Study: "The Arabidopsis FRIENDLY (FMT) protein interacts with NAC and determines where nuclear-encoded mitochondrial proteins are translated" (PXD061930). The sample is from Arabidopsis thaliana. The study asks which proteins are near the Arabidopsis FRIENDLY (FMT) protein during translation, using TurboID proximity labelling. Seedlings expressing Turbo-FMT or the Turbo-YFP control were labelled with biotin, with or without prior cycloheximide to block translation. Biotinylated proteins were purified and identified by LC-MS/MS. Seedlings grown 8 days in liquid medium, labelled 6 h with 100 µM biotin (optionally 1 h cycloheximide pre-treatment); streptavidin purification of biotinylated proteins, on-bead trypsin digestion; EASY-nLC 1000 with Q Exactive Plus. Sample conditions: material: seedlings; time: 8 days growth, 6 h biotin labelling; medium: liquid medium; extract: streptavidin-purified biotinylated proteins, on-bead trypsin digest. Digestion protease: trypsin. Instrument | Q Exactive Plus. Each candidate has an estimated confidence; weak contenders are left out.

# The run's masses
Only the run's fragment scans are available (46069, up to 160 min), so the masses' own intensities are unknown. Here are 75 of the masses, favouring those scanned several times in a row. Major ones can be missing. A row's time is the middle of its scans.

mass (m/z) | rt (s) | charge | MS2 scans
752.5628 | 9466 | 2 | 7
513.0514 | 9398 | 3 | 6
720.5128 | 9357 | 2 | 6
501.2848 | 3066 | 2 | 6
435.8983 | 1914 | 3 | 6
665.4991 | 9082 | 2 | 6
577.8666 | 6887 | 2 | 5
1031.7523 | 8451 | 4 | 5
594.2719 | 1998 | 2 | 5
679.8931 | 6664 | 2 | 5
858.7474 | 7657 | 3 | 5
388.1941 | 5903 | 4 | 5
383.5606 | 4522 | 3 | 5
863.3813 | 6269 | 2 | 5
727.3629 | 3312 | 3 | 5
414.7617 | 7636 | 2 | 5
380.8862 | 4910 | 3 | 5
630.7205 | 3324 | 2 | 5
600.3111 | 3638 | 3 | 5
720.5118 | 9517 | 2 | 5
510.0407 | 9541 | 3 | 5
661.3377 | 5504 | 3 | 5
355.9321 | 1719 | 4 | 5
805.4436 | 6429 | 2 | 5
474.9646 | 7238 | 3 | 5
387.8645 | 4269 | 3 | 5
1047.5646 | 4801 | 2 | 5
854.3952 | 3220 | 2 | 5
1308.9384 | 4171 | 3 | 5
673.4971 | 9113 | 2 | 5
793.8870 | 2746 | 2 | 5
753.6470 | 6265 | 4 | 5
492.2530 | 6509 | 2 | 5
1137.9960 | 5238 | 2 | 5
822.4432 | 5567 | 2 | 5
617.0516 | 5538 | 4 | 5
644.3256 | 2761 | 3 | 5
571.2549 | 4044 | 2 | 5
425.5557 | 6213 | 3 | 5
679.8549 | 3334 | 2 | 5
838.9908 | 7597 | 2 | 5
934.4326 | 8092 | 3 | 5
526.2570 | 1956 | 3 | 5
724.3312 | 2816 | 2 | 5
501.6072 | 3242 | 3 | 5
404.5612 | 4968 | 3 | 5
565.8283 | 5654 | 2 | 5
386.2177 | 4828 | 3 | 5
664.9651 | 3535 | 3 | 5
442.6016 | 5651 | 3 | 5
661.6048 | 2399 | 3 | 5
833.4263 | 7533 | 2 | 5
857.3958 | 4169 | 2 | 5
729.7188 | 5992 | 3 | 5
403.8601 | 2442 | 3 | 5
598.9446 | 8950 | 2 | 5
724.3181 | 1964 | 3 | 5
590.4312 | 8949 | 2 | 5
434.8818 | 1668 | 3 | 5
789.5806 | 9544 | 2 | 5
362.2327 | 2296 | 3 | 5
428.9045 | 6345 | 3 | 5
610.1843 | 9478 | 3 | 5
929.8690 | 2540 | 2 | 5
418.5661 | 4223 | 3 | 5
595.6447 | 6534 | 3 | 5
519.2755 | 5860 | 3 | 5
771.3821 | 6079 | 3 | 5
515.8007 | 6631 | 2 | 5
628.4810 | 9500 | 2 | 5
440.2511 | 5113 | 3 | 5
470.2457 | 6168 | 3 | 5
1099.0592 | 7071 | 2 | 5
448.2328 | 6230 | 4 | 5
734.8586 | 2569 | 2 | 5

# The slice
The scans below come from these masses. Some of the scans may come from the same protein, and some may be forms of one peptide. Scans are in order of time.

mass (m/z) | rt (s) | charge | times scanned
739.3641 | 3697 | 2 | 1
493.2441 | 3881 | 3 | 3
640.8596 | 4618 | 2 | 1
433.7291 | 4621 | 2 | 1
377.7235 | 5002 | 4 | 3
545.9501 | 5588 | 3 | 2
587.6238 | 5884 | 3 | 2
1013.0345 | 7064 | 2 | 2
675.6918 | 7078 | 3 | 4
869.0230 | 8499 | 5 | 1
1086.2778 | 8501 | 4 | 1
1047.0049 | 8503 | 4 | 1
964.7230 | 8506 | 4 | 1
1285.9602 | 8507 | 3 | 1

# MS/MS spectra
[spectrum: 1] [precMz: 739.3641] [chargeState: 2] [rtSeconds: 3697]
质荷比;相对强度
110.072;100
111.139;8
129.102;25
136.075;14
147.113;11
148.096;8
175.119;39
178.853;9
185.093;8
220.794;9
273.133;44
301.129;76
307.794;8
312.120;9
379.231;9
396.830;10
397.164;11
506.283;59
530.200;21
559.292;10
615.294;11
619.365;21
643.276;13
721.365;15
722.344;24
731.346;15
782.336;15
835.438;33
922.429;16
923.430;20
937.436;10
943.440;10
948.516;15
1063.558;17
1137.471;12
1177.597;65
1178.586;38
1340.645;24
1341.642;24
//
Top candidate: HYNDISELPPHR (99%)
Assigned peaks: 110.072 -> imm H | 136.075 -> imm Y | 175.119 -> y1 | 273.133 -> a2 | 301.129 -> b2 | 397.164 -> b3-H2O | 506.283 -> y4 | 530.200 -> b4 | 619.365 -> y5 | 643.276 -> b5 | 835.438 -> y7 | 948.516 -> y8 | 1063.558 -> y9 | 1177.597 -> y10 | 1340.645 -> y11 | 1341.642 -> y11 isotope

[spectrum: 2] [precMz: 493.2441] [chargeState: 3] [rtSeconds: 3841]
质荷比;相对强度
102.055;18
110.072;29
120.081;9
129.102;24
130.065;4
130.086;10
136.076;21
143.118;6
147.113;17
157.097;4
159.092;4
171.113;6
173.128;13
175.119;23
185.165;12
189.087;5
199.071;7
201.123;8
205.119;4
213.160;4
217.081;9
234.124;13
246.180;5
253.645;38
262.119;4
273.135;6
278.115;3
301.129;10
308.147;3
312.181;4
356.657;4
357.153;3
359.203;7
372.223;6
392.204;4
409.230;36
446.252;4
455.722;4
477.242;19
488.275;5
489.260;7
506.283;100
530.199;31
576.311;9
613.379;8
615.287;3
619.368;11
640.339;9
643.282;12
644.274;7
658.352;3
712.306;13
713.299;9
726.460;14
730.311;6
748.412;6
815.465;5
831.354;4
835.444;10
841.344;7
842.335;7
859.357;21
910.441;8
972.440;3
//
The same neutral mass as scan 1, at another charge, but 2 min later. Shared peaks include that scan's b2, b4, b5, y1, y4, y5 and y7.
Top candidate: HYNDISELPPHR (99%)
Assigned peaks: 102.055 -> imm E | 110.072 -> imm H | 136.076 -> imm Y | 173.128 -> internal IS-CO | 175.119 -> y1 | 189.087 -> internal SE-CO | 199.071 -> internal SE-H2O | 201.123 -> internal IS | 205.119 -> y3 2+ | 217.081 -> internal SE | 253.645 -> y4 2+ | 273.135 -> a2 | 278.115 -> internal YN | 301.129 -> b2 | 312.181 -> y2 | 356.657 -> b6-H2O 2+ | 392.204 -> y3-NH3 | 409.230 -> y3 | 488.275 -> y4-H2O | 489.260 -> y4-NH3 | 506.283 -> y4 | 530.199 -> b4 | 615.287 -> a5 | 619.368 -> y5 | 643.282 -> b5 | 712.306 -> b6-H2O | 730.311 -> b6 | 748.412 -> y6 | 835.444 -> y7 | 841.344 -> b7-H2O | 842.335 -> b7-NH3 | 859.357 -> b7 | 972.440 -> b8

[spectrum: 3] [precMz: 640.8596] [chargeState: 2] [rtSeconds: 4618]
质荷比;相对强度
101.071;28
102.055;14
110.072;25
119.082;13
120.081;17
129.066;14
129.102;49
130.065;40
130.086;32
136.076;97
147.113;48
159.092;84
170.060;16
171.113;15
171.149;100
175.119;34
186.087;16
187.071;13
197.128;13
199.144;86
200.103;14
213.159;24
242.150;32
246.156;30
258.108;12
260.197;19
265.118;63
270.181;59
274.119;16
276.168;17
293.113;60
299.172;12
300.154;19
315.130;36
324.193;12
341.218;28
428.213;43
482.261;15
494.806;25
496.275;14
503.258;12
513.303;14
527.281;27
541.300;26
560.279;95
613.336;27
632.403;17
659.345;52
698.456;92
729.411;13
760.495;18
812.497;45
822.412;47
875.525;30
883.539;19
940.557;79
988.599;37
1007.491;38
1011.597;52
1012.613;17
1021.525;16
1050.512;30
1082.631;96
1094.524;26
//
Top candidate: YELDKTTGLIK (99%)
Assigned peaks: 102.055 -> imm E | 129.102 -> y1-H2O | 130.086 -> y1-NH3 | 136.076 -> imm Y | 147.113 -> y1 | 260.197 -> y2 | 265.118 -> a2 | 293.113 -> b2 | 494.806 -> y9 2+ | 632.403 -> y6 | 760.495 -> y7 | 875.525 -> y8 | 988.599 -> y9 | 1021.525 -> b9
Probable second peptide in the scan: VVAAGANPVLITR/2 at m/z 640.89, with 175.119 -> y1 | 199.144 -> b2 | 270.181 -> b3 | 276.168 -> y2 | 341.218 -> b4 | 698.456 -> y6 | 812.497 -> y7 | 883.539 -> y8 | 940.557 -> y9 | 1011.597 -> y10 | 1082.631 -> y11

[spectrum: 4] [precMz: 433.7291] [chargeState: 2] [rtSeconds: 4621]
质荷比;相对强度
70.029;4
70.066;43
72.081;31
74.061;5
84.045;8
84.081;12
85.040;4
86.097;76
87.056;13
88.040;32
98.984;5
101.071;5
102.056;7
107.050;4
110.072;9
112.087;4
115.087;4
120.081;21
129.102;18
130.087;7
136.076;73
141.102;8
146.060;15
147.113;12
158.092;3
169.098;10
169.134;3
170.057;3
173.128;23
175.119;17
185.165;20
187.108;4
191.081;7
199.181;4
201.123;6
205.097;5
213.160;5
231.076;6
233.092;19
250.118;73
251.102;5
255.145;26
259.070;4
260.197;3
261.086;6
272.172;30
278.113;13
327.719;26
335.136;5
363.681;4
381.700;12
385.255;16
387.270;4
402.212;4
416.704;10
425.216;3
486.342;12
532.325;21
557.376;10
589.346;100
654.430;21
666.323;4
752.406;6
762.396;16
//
Top candidate: NYGFIPR (99%)
Assigned peaks: 70.066 -> imm P | 86.097 -> imm L/I | 87.056 -> a1 | 112.087 -> imm R-NH3 | 120.081 -> imm F | 136.076 -> imm Y | 158.092 -> y1-NH3 | 175.119 -> y1 | 205.097 -> internal GF | 250.118 -> a2 | 255.145 -> y2-NH3 | 261.086 -> b2-NH3 | 272.172 -> y2 | 278.113 -> b2 | 335.136 -> b3 | 385.255 -> y3 | 425.216 -> prec-NH3 2+ | 532.325 -> y4 | 589.346 -> y5 | 752.406 -> y6

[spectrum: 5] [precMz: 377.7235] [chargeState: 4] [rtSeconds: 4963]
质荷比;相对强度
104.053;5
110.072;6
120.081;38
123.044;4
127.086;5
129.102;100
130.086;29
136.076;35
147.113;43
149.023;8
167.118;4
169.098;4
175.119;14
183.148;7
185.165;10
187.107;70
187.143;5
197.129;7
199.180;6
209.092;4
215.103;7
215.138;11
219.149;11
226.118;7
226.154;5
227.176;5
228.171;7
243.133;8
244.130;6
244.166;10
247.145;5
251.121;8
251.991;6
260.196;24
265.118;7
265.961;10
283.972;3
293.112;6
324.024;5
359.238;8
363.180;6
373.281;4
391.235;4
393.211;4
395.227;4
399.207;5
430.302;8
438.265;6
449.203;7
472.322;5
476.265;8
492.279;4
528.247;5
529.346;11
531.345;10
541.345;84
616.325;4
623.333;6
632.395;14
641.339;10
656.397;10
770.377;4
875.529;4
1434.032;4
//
Relative to scan 3, the neutral mass is about 227.16 Da heavier. Shared peaks include scan 3's y1, y2, y6 and y8.
Top candidate: VKYELDKTTGLIK (99%)
Assigned peaks: 129.102 -> y1-H2O | 130.086 -> y1-NH3 | 136.076 -> imm Y | 147.113 -> y1 | 187.143 -> y3 2+ | 228.171 -> b2 | 260.196 -> y2 | 373.281 -> y3 | 391.235 -> b3 | 430.302 -> y4 | 438.265 -> y8 2+ | 531.345 -> y5 | 616.325 -> b5-NH3 | 632.395 -> y6 | 875.529 -> y8

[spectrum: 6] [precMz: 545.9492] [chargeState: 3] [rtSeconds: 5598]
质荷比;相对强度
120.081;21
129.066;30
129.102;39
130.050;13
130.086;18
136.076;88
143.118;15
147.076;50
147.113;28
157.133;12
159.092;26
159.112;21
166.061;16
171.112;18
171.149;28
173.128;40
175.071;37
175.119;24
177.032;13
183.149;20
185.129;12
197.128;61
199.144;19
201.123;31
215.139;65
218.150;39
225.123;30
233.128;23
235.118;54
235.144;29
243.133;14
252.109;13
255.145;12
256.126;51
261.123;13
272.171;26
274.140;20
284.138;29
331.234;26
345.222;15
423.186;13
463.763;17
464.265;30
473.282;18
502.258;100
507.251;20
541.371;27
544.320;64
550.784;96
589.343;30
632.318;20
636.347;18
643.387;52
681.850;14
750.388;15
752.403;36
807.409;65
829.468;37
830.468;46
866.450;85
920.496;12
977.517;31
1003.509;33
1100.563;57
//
Against scan 4, this peptide measures about 769.38 Da heavier. Shared peaks include scan 4's y1, y2, y5 and y6.
Top candidate: SSVVYPHNYGFIPR (99%)
Assigned peaks: 120.081 -> imm F | 136.076 -> imm Y | 147.076 -> a2 | 175.071 -> b2 | 175.119 -> y1 | 255.145 -> y2-NH3 | 256.126 -> b3-H2O | 272.171 -> y2 | 274.140 -> b3 | 502.258 -> y8 2+ | 550.784 -> y9 2+ | 589.343 -> y5 | 632.318 -> y10 2+ | 681.850 -> y11 2+ | 752.403 -> y6 | 866.450 -> y7 | 1003.509 -> y8 | 1100.563 -> y9

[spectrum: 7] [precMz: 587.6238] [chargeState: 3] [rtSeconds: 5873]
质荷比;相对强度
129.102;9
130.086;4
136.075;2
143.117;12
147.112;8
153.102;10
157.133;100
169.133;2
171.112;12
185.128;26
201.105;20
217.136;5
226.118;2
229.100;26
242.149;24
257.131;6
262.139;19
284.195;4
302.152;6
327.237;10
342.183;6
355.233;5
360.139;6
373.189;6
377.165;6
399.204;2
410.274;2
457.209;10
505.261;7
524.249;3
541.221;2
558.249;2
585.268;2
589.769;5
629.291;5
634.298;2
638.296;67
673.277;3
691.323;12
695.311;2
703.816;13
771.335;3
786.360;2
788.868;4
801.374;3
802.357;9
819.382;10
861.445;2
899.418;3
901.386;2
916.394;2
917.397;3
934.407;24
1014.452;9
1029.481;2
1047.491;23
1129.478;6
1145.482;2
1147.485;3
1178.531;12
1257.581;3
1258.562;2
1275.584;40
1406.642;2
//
Top candidate: AIGLMPMIDQGEKDDK (99%)
Assigned peaks: 129.102 -> y1-H2O | 130.086 -> y1-NH3 | 143.117 -> internal IG-CO | 147.112 -> y1 | 157.133 -> a2 | 171.112 -> internal IG | 185.128 -> b2 | 201.105 -> internal MP-CO | 229.100 -> internal MP | 242.149 -> b3 | 262.139 -> y2 | 284.195 -> internal IGL | 302.152 -> internal GLM | 327.237 -> a4 | 342.183 -> internal LMP | 355.233 -> b4 | 360.139 -> y3-NH3 | 377.165 -> y3 | 399.204 -> internal GLMP | 457.209 -> internal PMID | 505.261 -> y4 | 524.249 -> y9 2+ | 585.268 -> internal PMIDQ | 589.769 -> y10 2+ | 629.291 -> y11-H2O 2+ | 634.298 -> y5 | 638.296 -> y11 2+ | 691.323 -> y6 | 703.816 -> y12 2+ | 788.868 -> y14 2+ | 801.374 -> y7-H2O | 802.357 -> y7-NH3 | 819.382 -> y7 | 916.394 -> y8-H2O | 934.407 -> y8 | 1029.481 -> y9-H2O | 1047.491 -> y9 | 1178.531 -> y10 | 1257.581 -> y11-H2O | 1258.562 -> y11-NH3 | 1275.584 -> y11

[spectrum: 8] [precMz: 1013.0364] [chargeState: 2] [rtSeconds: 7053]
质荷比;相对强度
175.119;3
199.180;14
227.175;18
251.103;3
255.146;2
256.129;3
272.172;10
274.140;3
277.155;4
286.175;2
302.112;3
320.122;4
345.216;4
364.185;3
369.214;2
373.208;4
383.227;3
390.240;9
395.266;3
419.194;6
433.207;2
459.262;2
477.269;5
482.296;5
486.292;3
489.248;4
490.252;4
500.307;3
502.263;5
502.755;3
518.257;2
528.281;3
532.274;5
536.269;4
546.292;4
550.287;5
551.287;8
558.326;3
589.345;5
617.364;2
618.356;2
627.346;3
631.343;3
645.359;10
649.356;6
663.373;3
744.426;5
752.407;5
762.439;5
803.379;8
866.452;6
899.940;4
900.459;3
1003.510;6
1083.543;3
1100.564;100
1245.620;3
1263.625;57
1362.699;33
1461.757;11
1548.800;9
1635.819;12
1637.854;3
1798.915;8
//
Relative to scan 6, the neutral mass is about 389.23 Da heavier. Shared peaks include scan 6's y1, y2, y5, y6, y7, y8, y8 2+ and y9. Moved by the same mass: that scan's b3 to 663.373 (b6 here).
Top candidate: ILYSSVVYPHNYGFIPR (99%)
Assigned peaks: 175.119 -> y1 | 199.180 -> a2 | 227.175 -> b2 | 251.103 -> internal YS | 255.146 -> y2-NH3 | 256.129 -> internal SSV-H2O | 272.172 -> y2 | 274.140 -> internal SSV | 277.155 -> internal LY | 286.175 -> internal SVV | 364.185 -> internal LYS | 373.208 -> internal SSVV | 390.240 -> b3 | 459.262 -> b4-H2O | 477.269 -> b4 | 502.263 -> y8 2+ | 546.292 -> b5-H2O | 589.345 -> y5 | 645.359 -> b6-H2O | 663.373 -> b6 | 744.426 -> b7-H2O | 752.407 -> y6 | 762.439 -> b7 | 866.452 -> y7 | 899.940 -> y15 2+ | 1003.510 -> y8 | 1083.543 -> y9-NH3 | 1100.564 -> y9 | 1263.625 -> y10 | 1362.699 -> y11 | 1461.757 -> y12 | 1548.800 -> y13 | 1635.819 -> y14 | 1798.915 -> y15

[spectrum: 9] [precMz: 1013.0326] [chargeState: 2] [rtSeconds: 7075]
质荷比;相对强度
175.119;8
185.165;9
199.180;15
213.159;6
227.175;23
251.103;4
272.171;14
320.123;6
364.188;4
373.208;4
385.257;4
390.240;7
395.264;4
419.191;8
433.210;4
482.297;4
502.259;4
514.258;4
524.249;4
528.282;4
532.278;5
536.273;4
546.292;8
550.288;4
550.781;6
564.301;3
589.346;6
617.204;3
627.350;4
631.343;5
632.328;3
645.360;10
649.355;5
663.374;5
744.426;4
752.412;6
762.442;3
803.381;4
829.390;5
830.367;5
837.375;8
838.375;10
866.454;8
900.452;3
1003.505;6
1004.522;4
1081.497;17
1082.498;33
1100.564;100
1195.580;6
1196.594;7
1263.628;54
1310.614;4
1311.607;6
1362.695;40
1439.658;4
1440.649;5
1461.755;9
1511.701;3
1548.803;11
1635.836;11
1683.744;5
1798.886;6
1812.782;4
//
Same precursor as scan 8 and at about the same time. Recurring here: that scan's y8 2+, y9, y10, y11, y12, y13, y14 and y15.
Top candidate: ILYSSVVYPHNYGFIPR (99%)
Assigned peaks: 175.119 -> y1 | 199.180 -> a2 | 227.175 -> b2 | 251.103 -> internal YS | 272.171 -> y2 | 364.188 -> internal LYS | 373.208 -> internal SSVV | 385.257 -> y3 | 390.240 -> b3 | 502.259 -> y8 2+ | 546.292 -> b5-H2O | 550.781 -> y9 2+ | 564.301 -> b5 | 589.346 -> y5 | 632.328 -> y10 2+ | 645.360 -> b6-H2O | 663.374 -> b6 | 744.426 -> b7-H2O | 752.412 -> y6 | 762.442 -> b7 | 866.454 -> y7 | 1003.505 -> y8 | 1004.522 -> prec-NH3 2+ | 1100.564 -> y9 | 1263.628 -> y10 | 1362.695 -> y11 | 1461.755 -> y12 | 1548.803 -> y13 | 1635.836 -> y14 | 1798.886 -> y15

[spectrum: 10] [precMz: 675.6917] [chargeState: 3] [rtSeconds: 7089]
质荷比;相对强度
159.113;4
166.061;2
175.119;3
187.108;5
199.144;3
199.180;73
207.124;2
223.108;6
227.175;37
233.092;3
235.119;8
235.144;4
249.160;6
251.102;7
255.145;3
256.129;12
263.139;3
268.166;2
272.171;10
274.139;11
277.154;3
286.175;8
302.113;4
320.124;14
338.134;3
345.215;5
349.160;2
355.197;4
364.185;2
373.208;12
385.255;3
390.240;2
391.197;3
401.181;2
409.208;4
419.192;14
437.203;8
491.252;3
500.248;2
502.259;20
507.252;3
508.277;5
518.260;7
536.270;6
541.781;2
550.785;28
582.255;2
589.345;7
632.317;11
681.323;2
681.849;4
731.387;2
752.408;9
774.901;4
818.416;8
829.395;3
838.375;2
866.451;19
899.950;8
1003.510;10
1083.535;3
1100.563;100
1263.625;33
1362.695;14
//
The same neutral mass as scan 9, at another charge and at about the same time. Recurring here: that scan's y7, y8, y8 2+, y9, y9 2+, y10, y10 2+ and y11.
Top candidate: ILYSSVVYPHNYGFIPR (99%)
Assigned peaks: 159.113 -> internal SV-CO | 175.119 -> y1 | 187.108 -> internal SV | 199.144 -> internal VV | 199.180 -> a2 | 207.124 -> internal PH-CO | 223.108 -> internal YS-CO | 227.175 -> b2 | 233.092 -> internal YS-H2O | 235.119 -> internal PH | 235.144 -> internal VY-CO | 249.160 -> internal LY-CO | 251.102 -> internal YS | 255.145 -> y2-NH3 | 256.129 -> internal SSV-H2O | 263.139 -> internal VY | 268.166 -> internal SVV-H2O | 272.171 -> y2 | 274.139 -> internal SSV | 277.154 -> internal LY | 286.175 -> internal SVV | 320.124 -> internal YSS-H2O | 338.134 -> internal YSS | 349.160 -> internal PHN | 364.185 -> internal LYS | 373.208 -> internal SSVV | 385.255 -> y3 | 390.240 -> b3 | 437.203 -> internal YSSV | 502.259 -> y8 2+ | 550.785 -> y9 2+ | 589.345 -> y5 | 632.317 -> y10 2+ | 681.849 -> y11 2+ | 731.387 -> y12 2+ | 752.408 -> y6 | 774.901 -> y13 2+ | 818.416 -> y14 2+ | 866.451 -> y7 | 899.950 -> y15 2+ | 1003.510 -> y8 | 1083.535 -> y9-NH3 | 1100.563 -> y9 | 1263.625 -> y10 | 1362.695 -> y11

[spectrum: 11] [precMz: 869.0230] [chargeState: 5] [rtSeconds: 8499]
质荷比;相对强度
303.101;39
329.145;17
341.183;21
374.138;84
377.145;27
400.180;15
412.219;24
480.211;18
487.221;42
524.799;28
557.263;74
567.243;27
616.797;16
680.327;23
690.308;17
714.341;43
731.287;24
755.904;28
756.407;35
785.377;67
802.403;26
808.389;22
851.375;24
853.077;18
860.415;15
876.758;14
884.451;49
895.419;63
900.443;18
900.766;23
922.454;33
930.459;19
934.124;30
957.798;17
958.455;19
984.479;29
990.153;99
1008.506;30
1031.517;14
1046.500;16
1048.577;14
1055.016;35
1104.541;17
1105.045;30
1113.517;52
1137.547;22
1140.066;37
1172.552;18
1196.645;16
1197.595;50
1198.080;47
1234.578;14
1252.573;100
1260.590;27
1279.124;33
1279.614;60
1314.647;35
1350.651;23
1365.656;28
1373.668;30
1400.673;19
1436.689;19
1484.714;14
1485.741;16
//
Top candidate: NENKEVAVNDFLPATAAYDAVQHSMDLYADYVVENLRR (99%)
Assigned peaks: 329.145 -> internal VND | 341.183 -> internal PATA | 377.145 -> internal NDF | 400.180 -> internal AVND | 412.219 -> y10 3+ | 524.799 -> y8 2+ | 557.263 -> b10 2+ | 714.341 -> b6 | 755.904 -> y12 2+ | 756.407 -> y12 2+ isotope | 785.377 -> b7 | 853.077 -> y21 3+ | 876.758 -> y22 3+ | 884.451 -> b8 | 900.443 -> y23 3+ | 922.454 -> y15 2+ | 934.124 -> y24 3+ | 957.798 -> y25 3+ | 990.153 -> y26 3+ | 1046.500 -> y17-NH3 2+ | 1048.577 -> y8 | 1055.016 -> y17 2+ | 1104.541 -> y18 2+ | 1105.045 -> y18 2+ isotope | 1113.517 -> b10 | 1140.066 -> y19 2+ | 1172.552 -> b22-NH3 2+ | 1197.595 -> y20 2+ | 1260.590 -> b11 | 1279.124 -> y21 2+ | 1314.647 -> y22 2+ | 1373.668 -> b12 | 1400.673 -> y24 2+ | 1484.714 -> y26 2+

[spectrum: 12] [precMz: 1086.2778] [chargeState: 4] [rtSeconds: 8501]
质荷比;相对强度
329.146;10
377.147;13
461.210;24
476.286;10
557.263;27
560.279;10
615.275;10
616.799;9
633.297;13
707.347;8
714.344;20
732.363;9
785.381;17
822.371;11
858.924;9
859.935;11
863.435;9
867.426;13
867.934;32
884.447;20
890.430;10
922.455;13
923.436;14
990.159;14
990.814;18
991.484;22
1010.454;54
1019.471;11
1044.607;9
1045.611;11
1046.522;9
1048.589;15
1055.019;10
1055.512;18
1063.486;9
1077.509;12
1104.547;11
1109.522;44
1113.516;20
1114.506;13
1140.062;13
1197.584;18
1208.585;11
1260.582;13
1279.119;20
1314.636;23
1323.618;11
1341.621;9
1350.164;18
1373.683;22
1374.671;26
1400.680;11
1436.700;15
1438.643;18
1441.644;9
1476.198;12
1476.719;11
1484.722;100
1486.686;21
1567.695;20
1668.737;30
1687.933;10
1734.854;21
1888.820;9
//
Top candidate: NENKEVAVNDFLPATAAYDAVQHSMDLYADYVVENLRR picked at isotope +1 (90%)
Assigned peaks: 329.146 -> internal VND | 377.147 -> internal NDF | 557.263 -> b10 2+ | 615.275 -> b5 | 714.344 -> b6 | 785.381 -> b7 | 867.426 -> b8-NH3 | 884.447 -> b8 | 922.455 -> y15 2+ | 990.159 -> y26 3+ | 1048.589 -> y8 | 1055.019 -> y17 2+ | 1055.512 -> y17 2+ isotope | 1104.547 -> y18 2+ | 1113.516 -> b10 | 1140.062 -> y19 2+ | 1197.584 -> y20 2+ | 1260.582 -> b11 | 1279.119 -> y21 2+ | 1314.636 -> y22 2+ | 1341.621 -> y23-NH3 2+ | 1350.164 -> y23 2+ | 1373.683 -> b12 | 1400.680 -> y24 2+ | 1476.198 -> y26-NH3 2+ | 1484.722 -> y26 2+

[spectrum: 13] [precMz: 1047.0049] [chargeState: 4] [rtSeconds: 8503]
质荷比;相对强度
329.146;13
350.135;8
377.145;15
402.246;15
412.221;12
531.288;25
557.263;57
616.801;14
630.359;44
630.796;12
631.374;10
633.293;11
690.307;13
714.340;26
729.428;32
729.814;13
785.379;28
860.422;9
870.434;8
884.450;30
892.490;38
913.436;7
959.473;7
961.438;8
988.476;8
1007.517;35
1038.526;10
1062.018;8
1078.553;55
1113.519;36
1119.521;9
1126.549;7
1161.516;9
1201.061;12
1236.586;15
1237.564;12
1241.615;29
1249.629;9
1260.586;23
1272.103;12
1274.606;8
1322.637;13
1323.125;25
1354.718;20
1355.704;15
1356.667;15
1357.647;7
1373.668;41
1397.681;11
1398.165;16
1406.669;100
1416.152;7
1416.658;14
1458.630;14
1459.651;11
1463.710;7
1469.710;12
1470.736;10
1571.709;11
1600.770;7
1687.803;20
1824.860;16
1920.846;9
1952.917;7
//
Compared with scan 11, the neutral mass is about 156.09 Da lighter. Recurring here: scan 11's b6, b7, b8, b10, b10 2+, b11 and b12. Moved by the same mass, divided by the ion's charge: that scan's y8 to 892.490 (y7 here), y19 2+ to 1062.018 (y18 2+ here), y21 2+ to 1201.061 (y20 2+ here), y22 2+ to 1236.586 (y21 2+ here), y26 2+ to 1406.669 (y25 2+ here).
Top candidate: NENKEVAVNDFLPATAAYDAVQHSMDLYADYVVENLR (99%)
Assigned peaks: 329.146 -> internal VND | 350.135 -> internal AYD | 377.145 -> internal NDF | 402.246 -> y3 | 412.221 -> internal PATAA | 531.288 -> y4 | 557.263 -> b10 2+ | 630.359 -> y5 | 630.796 -> b11 2+ | 714.340 -> b6 | 729.428 -> y6 | 785.379 -> b7 | 884.450 -> b8 | 892.490 -> y7 | 1007.517 -> y8 | 1062.018 -> y18 2+ | 1078.553 -> y9 | 1113.519 -> b10 | 1119.521 -> y19 2+ | 1201.061 -> y20 2+ | 1236.586 -> y21 2+ | 1241.615 -> y10 | 1260.586 -> b11 | 1272.103 -> y22 2+ | 1357.647 -> y36 3+ | 1373.668 -> b12 | 1398.165 -> y25-NH3 2+ | 1406.669 -> y25 2+ | 1416.152 -> b26 2+ | 1416.658 -> b26 2+ isotope | 1470.736 -> b13 | 1600.770 -> y13 | 1687.803 -> y14 | 1824.860 -> y15 | 1952.917 -> y16

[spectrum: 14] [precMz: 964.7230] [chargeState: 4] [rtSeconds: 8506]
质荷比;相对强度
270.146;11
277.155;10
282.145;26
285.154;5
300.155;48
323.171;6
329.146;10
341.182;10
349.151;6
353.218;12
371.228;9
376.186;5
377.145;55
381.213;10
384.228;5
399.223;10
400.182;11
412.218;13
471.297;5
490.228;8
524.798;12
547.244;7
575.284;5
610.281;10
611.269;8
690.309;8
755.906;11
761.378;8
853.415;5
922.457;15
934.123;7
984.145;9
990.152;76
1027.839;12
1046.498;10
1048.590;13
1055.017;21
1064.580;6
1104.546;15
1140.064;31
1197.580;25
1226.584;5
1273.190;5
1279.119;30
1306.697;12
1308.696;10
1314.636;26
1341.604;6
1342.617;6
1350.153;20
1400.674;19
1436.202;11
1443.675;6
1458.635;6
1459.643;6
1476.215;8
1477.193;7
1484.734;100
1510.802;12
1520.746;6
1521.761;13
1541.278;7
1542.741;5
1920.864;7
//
Relative to scan 11, the neutral mass is about 485.22 Da lighter. Recurring here: that scan's y19 2+, y20 2+, y21 2+, y22 2+, y24 2+, y24 3+, y26 2+ and y26 3+. Moved by the same mass: that scan's b7 to 300.155 (b3 here).
Top candidate: EVAVNDFLPATAAYDAVQHSMDLYADYVVENLRR (99%)
Assigned peaks: 270.146 -> internal PAT | 277.155 -> internal LY | 282.145 -> b3-H2O | 285.154 -> internal AVN | 300.155 -> b3 | 329.146 -> internal VND | 341.182 -> internal PATA | 371.228 -> a4 | 376.186 -> internal DFL | 377.145 -> internal NDF | 381.213 -> b4-H2O | 384.228 -> internal VAVN | 399.223 -> b4 | 400.182 -> internal AVND | 412.218 -> y10 3+ | 490.228 -> internal NDFL | 524.798 -> y8 2+ | 575.284 -> internal PATAAY | 610.281 -> b6-H2O | 611.269 -> b6-NH3 | 755.906 -> y12 2+ | 922.457 -> y15 2+ | 934.123 -> y24 3+ | 990.152 -> y26 3+ | 1027.839 -> y27 3+ | 1046.498 -> y17-NH3 2+ | 1048.590 -> y8 | 1055.017 -> y17 2+ | 1104.546 -> y18 2+ | 1140.064 -> y19 2+ | 1197.580 -> y20 2+ | 1279.119 -> y21 2+ | 1314.636 -> y22 2+ | 1350.153 -> y23 2+ | 1400.674 -> y24 2+ | 1436.202 -> y25 2+ | 1476.215 -> y26-NH3 2+ | 1477.193 -> b27-H2O 2+ | 1484.734 -> y26 2+ | 1510.802 -> y12 | 1541.278 -> y27 2+

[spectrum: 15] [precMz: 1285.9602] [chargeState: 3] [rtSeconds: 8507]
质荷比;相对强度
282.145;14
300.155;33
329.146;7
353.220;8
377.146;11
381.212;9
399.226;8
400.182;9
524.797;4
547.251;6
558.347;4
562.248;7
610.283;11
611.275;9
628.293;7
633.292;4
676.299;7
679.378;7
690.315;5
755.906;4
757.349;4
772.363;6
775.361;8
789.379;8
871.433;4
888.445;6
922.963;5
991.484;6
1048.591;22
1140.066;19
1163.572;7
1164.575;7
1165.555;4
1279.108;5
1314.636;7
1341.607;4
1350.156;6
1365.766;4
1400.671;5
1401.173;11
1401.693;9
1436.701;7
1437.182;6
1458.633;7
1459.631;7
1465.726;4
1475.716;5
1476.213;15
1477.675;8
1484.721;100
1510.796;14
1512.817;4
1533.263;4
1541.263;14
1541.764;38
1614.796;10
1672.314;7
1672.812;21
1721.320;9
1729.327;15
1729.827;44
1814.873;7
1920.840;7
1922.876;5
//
The same neutral mass as scan 14, in a different charge state and at about the same time. Shared peaks include scan 14's y12 2+, y19 2+, y21 2+, y22 2+, y23 2+, y24 2+, y26 2+ and y27 2+.
Top candidate: EVAVNDFLPATAAYDAVQHSMDLYADYVVENLRR (90%)
Assigned peaks: 282.145 -> b3-H2O | 300.155 -> b3 | 329.146 -> internal VND | 377.146 -> internal NDF | 381.212 -> b4-H2O | 399.226 -> b4 | 400.182 -> internal AVND | 524.797 -> y8 2+ | 558.347 -> y4 | 610.283 -> b6-H2O | 611.275 -> b6-NH3 | 628.293 -> b6 | 755.906 -> y12 2+ | 757.349 -> b7-H2O | 775.361 -> b7 | 888.445 -> b8 | 1048.591 -> y8 | 1140.066 -> y19 2+ | 1279.108 -> y21 2+ | 1314.636 -> y22 2+ | 1350.156 -> y23 2+ | 1400.671 -> y24 2+ | 1401.173 -> y24 2+ isotope | 1475.716 -> y26-H2O 2+ | 1476.213 -> y26-NH3 2+ | 1477.675 -> b27-NH3 2+ | 1484.721 -> y26 2+ | 1510.796 -> y12 | 1541.263 -> y27 2+ | 1541.764 -> y27 2+ isotope | 1614.796 -> y28 2+ | 1672.314 -> y29 2+ | 1672.812 -> y29 2+ isotope | 1729.327 -> y30 2+ | 1729.827 -> b17-H2O

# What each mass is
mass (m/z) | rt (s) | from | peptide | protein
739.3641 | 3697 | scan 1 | HYNDISELPPHR | PPA4
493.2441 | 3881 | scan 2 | HYNDISELPPHR | PPA4
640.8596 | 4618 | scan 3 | YELDKTTGLIK | PPA4
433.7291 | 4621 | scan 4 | NYGFIPR | PPA4 (or a close relative)
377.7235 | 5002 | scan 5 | VKYELDKTTGLIK | PPA4
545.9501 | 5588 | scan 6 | SSVVYPHNYGFIPR | PPA4 (or a close relative)
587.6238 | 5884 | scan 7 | AIGLMPMIDQGEKDDK | PPA4 (or a close relative)
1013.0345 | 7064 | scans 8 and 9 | ILYSSVVYPHNYGFIPR | PPA4 (or a close relative)
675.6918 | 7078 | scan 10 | ILYSSVVYPHNYGFIPR | PPA4 (or a close relative)
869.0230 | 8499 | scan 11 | NENKEVAVNDFLPATAAYDAVQHSMDLYADYVVENLRR | PPA4
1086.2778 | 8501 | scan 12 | NENKEVAVNDFLPATAAYDAVQHSMDLYADYVVENLRR picked at isotope +1 | PPA4
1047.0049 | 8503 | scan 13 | NENKEVAVNDFLPATAAYDAVQHSMDLYADYVVENLR | PPA4
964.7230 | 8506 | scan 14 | EVAVNDFLPATAAYDAVQHSMDLYADYVVENLRR | PPA4
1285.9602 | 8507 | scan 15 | EVAVNDFLPATAAYDAVQHSMDLYADYVVENLRR | PPA4

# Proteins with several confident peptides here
- Scans 1, 2, 3, 4, 5, 6, 7, 8, 9, 10, 11, 12, 13, 14 and 15: 10 peptides of Soluble inorganic pyrophosphatase 4 (PPA4, Q9LFF9). These scans cover residues 65-77, 81-97, 126-141, 154-165 and 179-216 of its 216 residues. 4 of the peptides could also come from a close relative.